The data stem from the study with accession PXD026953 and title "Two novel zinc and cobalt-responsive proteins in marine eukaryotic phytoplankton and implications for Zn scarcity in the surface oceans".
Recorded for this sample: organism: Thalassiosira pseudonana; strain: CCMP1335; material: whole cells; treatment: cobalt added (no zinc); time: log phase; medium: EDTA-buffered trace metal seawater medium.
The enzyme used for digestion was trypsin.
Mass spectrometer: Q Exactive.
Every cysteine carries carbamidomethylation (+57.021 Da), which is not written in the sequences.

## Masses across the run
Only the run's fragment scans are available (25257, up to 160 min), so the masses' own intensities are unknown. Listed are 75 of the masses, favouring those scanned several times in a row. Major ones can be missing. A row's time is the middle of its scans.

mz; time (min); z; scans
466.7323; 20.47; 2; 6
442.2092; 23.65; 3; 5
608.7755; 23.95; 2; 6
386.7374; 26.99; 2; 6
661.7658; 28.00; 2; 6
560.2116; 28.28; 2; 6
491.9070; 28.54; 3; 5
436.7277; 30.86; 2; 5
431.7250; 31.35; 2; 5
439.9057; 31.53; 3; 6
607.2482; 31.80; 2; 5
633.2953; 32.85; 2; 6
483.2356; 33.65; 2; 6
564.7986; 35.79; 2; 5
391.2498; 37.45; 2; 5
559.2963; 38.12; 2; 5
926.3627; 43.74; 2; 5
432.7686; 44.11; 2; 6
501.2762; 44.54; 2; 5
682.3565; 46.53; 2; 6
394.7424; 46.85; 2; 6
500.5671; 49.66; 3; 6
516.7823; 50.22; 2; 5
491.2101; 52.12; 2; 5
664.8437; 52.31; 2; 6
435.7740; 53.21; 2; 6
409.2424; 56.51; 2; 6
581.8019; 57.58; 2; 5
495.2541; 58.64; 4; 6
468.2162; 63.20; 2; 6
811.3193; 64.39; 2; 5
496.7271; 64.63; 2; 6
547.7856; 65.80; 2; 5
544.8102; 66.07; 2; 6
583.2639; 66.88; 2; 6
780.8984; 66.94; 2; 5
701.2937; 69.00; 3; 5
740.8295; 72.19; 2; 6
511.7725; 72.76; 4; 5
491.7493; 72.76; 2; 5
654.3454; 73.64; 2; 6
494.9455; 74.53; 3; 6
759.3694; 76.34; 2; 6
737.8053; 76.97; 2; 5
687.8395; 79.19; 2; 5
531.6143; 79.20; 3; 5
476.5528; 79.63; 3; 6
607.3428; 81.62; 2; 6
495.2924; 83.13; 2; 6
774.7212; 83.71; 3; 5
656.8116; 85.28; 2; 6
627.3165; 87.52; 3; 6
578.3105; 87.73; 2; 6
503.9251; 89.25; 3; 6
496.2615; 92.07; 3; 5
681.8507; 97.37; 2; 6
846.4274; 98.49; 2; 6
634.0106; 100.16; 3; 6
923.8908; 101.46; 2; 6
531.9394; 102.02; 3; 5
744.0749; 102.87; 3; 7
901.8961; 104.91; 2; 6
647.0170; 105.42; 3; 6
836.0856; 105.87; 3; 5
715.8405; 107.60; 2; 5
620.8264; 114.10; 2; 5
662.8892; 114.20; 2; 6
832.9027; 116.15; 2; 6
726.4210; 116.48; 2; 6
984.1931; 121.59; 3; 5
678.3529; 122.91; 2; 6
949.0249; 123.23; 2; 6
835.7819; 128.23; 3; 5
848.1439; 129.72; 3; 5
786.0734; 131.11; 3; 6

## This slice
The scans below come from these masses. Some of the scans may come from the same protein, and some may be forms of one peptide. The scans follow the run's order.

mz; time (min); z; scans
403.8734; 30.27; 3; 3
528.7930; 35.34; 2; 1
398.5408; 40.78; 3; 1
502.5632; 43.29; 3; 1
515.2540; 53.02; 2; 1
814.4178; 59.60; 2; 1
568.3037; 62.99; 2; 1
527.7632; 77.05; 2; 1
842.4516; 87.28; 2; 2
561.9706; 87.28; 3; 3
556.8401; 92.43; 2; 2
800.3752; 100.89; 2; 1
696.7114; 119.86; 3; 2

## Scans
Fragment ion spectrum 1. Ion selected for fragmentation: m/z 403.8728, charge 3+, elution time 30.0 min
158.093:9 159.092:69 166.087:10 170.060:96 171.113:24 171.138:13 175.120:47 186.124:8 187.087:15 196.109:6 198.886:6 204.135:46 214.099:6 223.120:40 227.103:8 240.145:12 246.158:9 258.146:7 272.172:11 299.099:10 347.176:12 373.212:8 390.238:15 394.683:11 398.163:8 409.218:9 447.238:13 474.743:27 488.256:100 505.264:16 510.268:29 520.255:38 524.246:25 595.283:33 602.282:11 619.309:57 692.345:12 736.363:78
Match: GIM[+15.9949]RPETYAR (high, 99%)
Annotation:
- 175.120: y1 +R
- 246.158: y2 +A
- 409.218: y3 +Y
- 510.268: y4 +T
- 736.363: y6 +PE
- 520.255: y8 2+ +M[+15.9949]R
- 171.113: b2 +GI
- 158.093: y1-NH3
- 488.256: y8-CH4SO 2+

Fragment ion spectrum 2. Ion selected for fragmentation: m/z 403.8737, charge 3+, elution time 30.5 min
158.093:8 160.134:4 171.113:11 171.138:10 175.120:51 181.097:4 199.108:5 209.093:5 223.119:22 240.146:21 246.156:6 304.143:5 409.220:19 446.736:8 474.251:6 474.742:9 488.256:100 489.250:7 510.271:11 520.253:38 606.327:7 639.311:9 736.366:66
Same precursor as scan 1. Recurring here: that scan's b2, y1, y2, y3, y4, y6 and y8 2+.
Match: GIM[+15.9949]RPETYAR (high, 99%)
Annotation:
- 175.120: y1 +R
- 246.156: y2 +A
- 409.220: y3 +Y
- 510.271: y4 +T
- 639.311: y5 +E
- 736.366: y6 +P
- 446.736: y7 2+ +R
- 520.253: y8 2+ +M[+15.9949]
- 171.113: b2 +GI
- 474.251: b4 +M[+15.9949]R
- 158.093: y1-NH3
- 488.256: y8-CH4SO 2+
- 304.143: int M[+15.9949]R

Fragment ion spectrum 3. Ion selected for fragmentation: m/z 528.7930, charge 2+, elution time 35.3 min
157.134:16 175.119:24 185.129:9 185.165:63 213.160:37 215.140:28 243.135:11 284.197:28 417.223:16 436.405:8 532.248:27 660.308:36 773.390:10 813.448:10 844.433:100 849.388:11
Match: LVAIQDQNR (high, 99%)
Annotation:
- 175.119: y1 +R
- 417.223: y3 +QN
- 532.248: y4 +D
- 660.308: y5 +Q
- 773.390: y6 +I
- 844.433: y7 +A
- 213.160: b2 +LV
- 284.197: b3 +A
- 185.165: a2
- 157.134: int AI-CO
- 185.129: int AI

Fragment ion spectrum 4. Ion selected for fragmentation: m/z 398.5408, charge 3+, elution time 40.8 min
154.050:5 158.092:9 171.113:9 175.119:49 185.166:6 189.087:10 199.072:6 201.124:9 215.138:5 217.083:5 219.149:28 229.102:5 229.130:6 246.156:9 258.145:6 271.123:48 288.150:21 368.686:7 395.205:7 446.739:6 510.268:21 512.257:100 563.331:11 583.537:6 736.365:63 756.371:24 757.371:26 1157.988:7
Relative to scan 1, this peptide measures about 16.00 Da lighter. The peaks in common include that scan's b2, y1, y2, y4 and y6. Shifted by that mass, divided by the ion's charge: that scan's y8 2+ to 512.257.
Match: GIMRPETYAR (high, 99%)
Annotation:
- 175.119: y1 +R
- 246.156: y2 +A
- 510.268: y4 +TY
- 736.365: y6 +PE
- 368.686: y6 2+
- 446.739: y7 2+ +R
- 512.257: y8 2+ +M
- 171.113: b2 +GI
- 158.092: y1-NH3
- 229.130: y2-NH3
- 288.150: int MR

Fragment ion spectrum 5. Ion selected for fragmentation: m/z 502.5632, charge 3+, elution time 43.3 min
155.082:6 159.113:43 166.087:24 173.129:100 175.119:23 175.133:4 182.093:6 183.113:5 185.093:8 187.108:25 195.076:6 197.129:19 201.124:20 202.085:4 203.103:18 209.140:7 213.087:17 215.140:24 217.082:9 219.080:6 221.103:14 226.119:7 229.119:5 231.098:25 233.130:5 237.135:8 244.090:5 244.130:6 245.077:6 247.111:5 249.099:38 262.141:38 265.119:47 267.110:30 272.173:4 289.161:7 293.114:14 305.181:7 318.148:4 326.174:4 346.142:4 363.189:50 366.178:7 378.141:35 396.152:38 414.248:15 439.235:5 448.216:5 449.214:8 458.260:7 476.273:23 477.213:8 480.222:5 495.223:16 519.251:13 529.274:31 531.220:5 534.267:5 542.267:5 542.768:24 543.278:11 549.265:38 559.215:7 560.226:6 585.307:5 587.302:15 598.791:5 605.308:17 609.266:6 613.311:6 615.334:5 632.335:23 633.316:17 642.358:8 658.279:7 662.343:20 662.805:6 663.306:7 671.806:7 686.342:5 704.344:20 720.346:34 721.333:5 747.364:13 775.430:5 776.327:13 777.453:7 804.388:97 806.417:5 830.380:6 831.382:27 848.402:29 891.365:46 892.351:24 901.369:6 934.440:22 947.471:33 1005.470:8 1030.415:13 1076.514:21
Match: YEEHVQDELTDK (high, 99%)
Annotation:
- 262.141: y2 +DK
- 363.189: y3 +T
- 476.273: y4 +L
- 720.346: y6 +DE
- 848.402: y7 +Q
- 947.471: y8 +V
- 542.768: y9 2+ +H
- 671.806: y11 2+ +EE
- 293.114: b2 +YE
- 559.215: b4 +EH
- 658.279: b5 +V
- 901.369: b7 +QD
- 1030.415: b8 +E
- 244.130: y2-H2O
- 458.260: y4-H2O
- 587.302: y5-H2O
- 831.382: y7-NH3
- 662.805: y11-H2O 2+
- 265.119: a2
- 531.220: a4
- 366.178: int EHV
- 378.141: int EEH-H2O
- 396.152: int EEH
- 480.222: int HVQD
- 495.223: int EEHV
- 663.306: y11-H2O 2+ 13C

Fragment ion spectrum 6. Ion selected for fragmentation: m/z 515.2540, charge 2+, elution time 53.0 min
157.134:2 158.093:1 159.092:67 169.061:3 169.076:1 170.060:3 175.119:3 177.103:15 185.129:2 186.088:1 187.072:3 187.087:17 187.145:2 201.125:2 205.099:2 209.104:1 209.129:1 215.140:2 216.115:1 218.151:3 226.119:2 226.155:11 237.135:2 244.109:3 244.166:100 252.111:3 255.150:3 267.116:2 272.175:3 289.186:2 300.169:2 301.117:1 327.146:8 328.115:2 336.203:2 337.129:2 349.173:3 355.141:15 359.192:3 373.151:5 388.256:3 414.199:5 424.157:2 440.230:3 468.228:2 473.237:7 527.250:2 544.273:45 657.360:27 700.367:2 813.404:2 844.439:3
Match: EGWLANDPK (high, 99%)
Annotation:
- 244.166: y2 +PK
- 359.192: y3 +D
- 473.237: y4 +N
- 544.273: y5 +A
- 657.360: y6 +L
- 187.072: b2 +EG
- 373.151: b3 +W
- 226.155: y2-H2O
- 527.250: y5-NH3
- 169.061: b2-H2O
- 355.141: b3-H2O
- 468.228: b4-H2O
- 157.134: int LA-CO
- 158.093: int AN-CO
- 185.129: int LA
- 186.088: int AN
- 216.115: int GW-CO
- 244.109: int GW
- 272.175: int WL-CO
- 300.169: int WL
- 301.117: int AND
- 414.199: int LAND
- 159.092: imm(W)

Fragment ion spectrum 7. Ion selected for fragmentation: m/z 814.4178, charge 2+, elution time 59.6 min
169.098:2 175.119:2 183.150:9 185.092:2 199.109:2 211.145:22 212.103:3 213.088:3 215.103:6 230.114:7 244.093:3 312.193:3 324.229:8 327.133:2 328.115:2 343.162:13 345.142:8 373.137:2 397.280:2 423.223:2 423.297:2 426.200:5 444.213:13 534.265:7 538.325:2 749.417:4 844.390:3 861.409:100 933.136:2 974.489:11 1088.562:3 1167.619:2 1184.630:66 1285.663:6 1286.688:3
Match: VDQTPLIPTESGTGGR (fairly high, 90%)
Annotation:
- 175.119: y1 +R
- 534.265: y6
- 861.409: y9 +PTE
- 974.489: y10 +I
- 1184.630: y12 +PL
- 215.103: b2 +VD
- 343.162: b3 +Q
- 444.213: b4 +T
- 426.200: b4-H2O
- 749.417: b7-H2O
- 183.150: int PL-CO
- 199.109: int TP
- 211.145: int PL
- 212.103: int QT-H2O
- 230.114: int QT
- 244.093: int DQ
- 312.193: int TPL
- 324.229: int PLI
- 327.133: int DQT-H2O
- 345.142: int DQT

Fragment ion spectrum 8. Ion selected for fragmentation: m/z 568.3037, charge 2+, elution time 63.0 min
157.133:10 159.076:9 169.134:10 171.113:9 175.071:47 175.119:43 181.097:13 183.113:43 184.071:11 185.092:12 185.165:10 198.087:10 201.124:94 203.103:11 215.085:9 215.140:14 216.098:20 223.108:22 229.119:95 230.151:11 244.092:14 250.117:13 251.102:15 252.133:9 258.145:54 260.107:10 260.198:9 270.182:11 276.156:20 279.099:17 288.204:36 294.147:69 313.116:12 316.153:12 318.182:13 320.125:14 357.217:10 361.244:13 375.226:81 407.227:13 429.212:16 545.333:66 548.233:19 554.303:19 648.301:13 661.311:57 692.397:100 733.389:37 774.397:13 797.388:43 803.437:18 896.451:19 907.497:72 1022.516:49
Match: LDSQFGIVEK (high, 99%)
Annotation:
- 276.156: y2 +EK
- 375.226: y3 +V
- 545.333: y5 +GI
- 692.397: y6 +F
- 907.497: y8 +SQ
- 1022.516: y9 +D
- 229.119: b2 +LD
- 316.153: b3 +S
- 648.301: b6 +QFG
- 258.145: y2-H2O
- 357.217: y3-H2O
- 803.437: y7-NH3
- 201.124: a2
- 171.113: int GI
- 198.087: int SQ-H2O
- 216.098: int SQ
- 270.182: int GIV
- 318.182: int FGI

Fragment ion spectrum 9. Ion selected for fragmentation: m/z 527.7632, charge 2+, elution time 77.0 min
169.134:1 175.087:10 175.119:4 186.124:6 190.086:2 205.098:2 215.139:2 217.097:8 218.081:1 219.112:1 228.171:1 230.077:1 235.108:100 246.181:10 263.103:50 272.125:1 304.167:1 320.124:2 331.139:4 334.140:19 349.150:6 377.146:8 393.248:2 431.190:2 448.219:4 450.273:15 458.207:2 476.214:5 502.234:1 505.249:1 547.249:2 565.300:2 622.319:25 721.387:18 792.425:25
Match: DFAVGDGFVK (high, 99%)
Annotation:
- 246.181: y2 +VK
- 393.248: y3 +F
- 450.273: y4 +G
- 565.300: y5 +D
- 622.319: y6 +G
- 721.387: y7 +V
- 792.425: y8 +A
- 263.103: b2 +DF
- 334.140: b3 +A
- 228.171: y2-H2O
- 235.108: a2
- 205.098: int GF
- 219.112: int FA
- 230.077: int GDG
- 272.125: int VGD
- 304.167: int GFV
- 320.124: int DGF
- 377.146: int GDGF

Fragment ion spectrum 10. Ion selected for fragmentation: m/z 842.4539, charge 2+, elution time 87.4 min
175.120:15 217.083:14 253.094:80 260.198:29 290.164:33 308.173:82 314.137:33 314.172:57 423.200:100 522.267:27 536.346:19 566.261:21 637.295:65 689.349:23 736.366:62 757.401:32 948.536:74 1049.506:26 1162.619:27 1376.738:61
Match: GIHDVDVPTDVYLLK (high, 99%)
Annotation:
- 260.198: y2 +LK
- 536.346: y4 +YL
- 948.536: y8
- 1376.738: y12
- 757.401: y13 2+ +H
- 308.173: b3 +GIH
- 423.200: b4 +D
- 522.267: b5 +V
- 637.295: b6 +D
- 736.366: b7 +V
- 290.164: b3-H2O
- 217.083: int TD
- 253.094: int HD
- 314.137: int PTD
- 314.172: int VDV
- 689.349: int PTDVYL

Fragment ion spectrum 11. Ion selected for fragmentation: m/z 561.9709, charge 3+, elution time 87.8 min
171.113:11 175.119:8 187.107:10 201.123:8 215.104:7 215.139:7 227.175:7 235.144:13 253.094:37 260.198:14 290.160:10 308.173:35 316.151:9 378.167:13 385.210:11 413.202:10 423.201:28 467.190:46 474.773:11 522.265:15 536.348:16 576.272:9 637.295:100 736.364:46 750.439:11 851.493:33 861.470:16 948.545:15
Same neutral mass as scan 10, in a different charge state and at about the same time. The peaks in common include scan 10's b3, b4, b5, b6, b7, y2, y4 and y8.
Match: GIHDVDVPTDVYLLK (high, 99%)
Annotation:
- 260.198: y2 +LK
- 536.348: y4 +YL
- 750.439: y6 +DV
- 851.493: y7 +T
- 948.545: y8 +P
- 474.773: y8 2+
- 171.113: b2 +GI
- 308.173: b3 +H
- 423.201: b4 +D
- 522.265: b5 +V
- 637.295: b6 +D
- 736.364: b7 +V
- 290.160: b3-H2O
- 187.107: int DV-CO
- 215.104: int DV
- 227.175: int LL
- 253.094: int HD
- 316.151: int TDV
- 378.167: int DVY
- 413.202: int DVPT
- 467.190: int HDVD
- 576.272: int PTDVY

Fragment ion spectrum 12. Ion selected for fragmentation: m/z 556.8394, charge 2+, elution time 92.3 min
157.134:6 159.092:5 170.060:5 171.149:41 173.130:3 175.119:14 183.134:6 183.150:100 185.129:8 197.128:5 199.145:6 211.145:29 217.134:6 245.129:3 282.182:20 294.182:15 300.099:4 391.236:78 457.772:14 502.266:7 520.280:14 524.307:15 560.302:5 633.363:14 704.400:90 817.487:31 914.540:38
Match: VVPIALEPFK (high, 99%)
Annotation:
- 294.182: y2 +FK
- 391.236: y3 +P
- 520.280: y4 +E
- 633.363: y5 +L
- 704.400: y6 +A
- 817.487: y7 +I
- 914.540: y8 +P
- 457.772: y8 2+
- 199.145: b2 +VV
- 502.266: y4-H2O
- 171.149: a2
- 157.134: int IA-CO
- 183.150: int PI-CO
- 185.129: int IA
- 197.128: int VP
- 211.145: int PI
- 217.134: int PF-CO
- 245.129: int PF
- 282.182: int PIA
- 524.307: int PIALE

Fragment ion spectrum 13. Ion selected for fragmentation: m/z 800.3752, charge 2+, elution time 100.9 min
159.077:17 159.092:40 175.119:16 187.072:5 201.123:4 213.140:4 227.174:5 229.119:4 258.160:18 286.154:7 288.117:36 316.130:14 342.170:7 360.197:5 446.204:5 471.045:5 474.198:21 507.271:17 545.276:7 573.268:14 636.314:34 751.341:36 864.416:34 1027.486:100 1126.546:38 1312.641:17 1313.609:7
Match: TGEWVYLDEFGQR (high, 99%)
Annotation:
- 175.119: y1 +R
- 360.197: y3 +GQ
- 507.271: y4 +F
- 636.314: y5 +E
- 751.341: y6 +D
- 864.416: y7 +L
- 1027.486: y8 +Y
- 1126.546: y9 +V
- 1312.641: y10 +W
- 159.077: b2 +TG
- 288.117: b3 +E
- 474.198: b4 +W
- 573.268: b5 +V
- 286.154: y2-NH3
- 446.204: a4
- 545.276: a5
- 187.072: int GE
- 201.123: int LD-CO
- 229.119: int LD
- 316.130: int EW
- 159.092: imm(W)

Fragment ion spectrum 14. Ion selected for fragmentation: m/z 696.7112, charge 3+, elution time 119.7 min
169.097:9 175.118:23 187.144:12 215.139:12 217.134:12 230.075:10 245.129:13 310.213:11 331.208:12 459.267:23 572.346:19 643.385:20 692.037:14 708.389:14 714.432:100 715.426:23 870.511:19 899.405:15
Match: LTLAAGFPFANDGVAALQGVR (fairly high, 90%)
Annotation:
- 175.118: y1 +R
- 331.208: y3 +GV
- 459.267: y4 +Q
- 572.346: y5 +L
- 643.385: y6 +A
- 714.432: y7 +A
- 870.511: y9 +GV
- 215.139: b2 +LT
- 310.213: b3-H2O
- 187.144: a2
- 217.134: int FP-CO
- 230.075: int ND
- 245.129: int FP

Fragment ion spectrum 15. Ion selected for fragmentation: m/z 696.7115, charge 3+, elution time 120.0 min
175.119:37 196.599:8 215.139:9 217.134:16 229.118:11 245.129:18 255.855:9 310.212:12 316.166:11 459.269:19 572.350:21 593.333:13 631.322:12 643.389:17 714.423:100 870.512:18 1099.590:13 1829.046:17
The same precursor as scan 14 and at about the same time. Recurring here: that scan's b2, y1, y4, y5, y6, y7 and y9.
Match: LTLAAGFPFANDGVAALQGVR (fairly high, 90%)
Annotation:
- 175.119: y1 +R
- 459.269: y4 +QGV
- 572.350: y5 +L
- 643.389: y6 +A
- 714.423: y7 +A
- 870.512: y9 +GV
- 1099.590: y11 +ND
- 215.139: b2 +LT
- 310.212: b3-H2O
- 217.134: int FP-CO
- 245.129: int FP
- 316.166: int PFA

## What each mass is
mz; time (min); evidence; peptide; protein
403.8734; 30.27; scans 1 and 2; GIM[+15.9949]RPETYAR; Uncharacterized protein (B8CCK8)
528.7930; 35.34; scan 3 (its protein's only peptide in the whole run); LVAIQDQNR; Uncharacterized protein (B8CE17) (rests on one peptide)
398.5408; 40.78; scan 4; GIMRPETYAR; Uncharacterized protein (B8CCK8)
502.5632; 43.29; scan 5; YEEHVQDELTDK; Uncharacterized protein (B8CCK8)
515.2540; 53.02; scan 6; EGWLANDPK; Uncharacterized protein (B8C9J8)
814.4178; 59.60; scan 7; VDQTPLIPTESGTGGR; Uncharacterized protein (B8CCK8)
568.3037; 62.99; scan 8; LDSQFGIVEK; Uncharacterized protein (B8CGD3)
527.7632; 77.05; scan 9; DFAVGDGFVK; Uncharacterized protein (B8CGD3)
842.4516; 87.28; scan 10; GIHDVDVPTDVYLLK; Uncharacterized protein (B8BZ49)
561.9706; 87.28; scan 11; GIHDVDVPTDVYLLK; Uncharacterized protein (B8BZ49)
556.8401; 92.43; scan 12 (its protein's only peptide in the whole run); VVPIALEPFK; Uncharacterized protein (B8BZE9) (rests on one peptide)
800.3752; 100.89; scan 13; TGEWVYLDEFGQR; Uncharacterized protein (B8C9J8)
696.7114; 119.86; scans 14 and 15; LTLAAGFPFANDGVAALQGVR; Uncharacterized protein (B8BZ49)

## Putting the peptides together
- Scans 1, 2, 4, 5 and 7: 3 peptides of Uncharacterized protein (THAPSDRAFT_24882, B8CCK8, Thalassiosira pseudonana). These scans cover residues 103-118, 158-169 and 263-272 of its 280 residues.
- Scans 6 and 13: 2 peptides of Uncharacterized protein (THAPSDRAFT_8461, B8C9J8, Thalassiosira pseudonana). These scans cover residues 196-204 and 224-236 of its 242 residues.
- Scans 8 and 9: 2 peptides of Uncharacterized protein (FCP_1, B8CGD3, Thalassiosira pseudonana). These scans cover residues 67-76 and 349-358 of its 377 residues.
- Scans 10, 11, 14 and 15: 2 peptides of Uncharacterized protein (THAPSDRAFT_4385, B8BZ49, Thalassiosira pseudonana). These scans cover residues 194-214 and 279-293 of its 414 residues.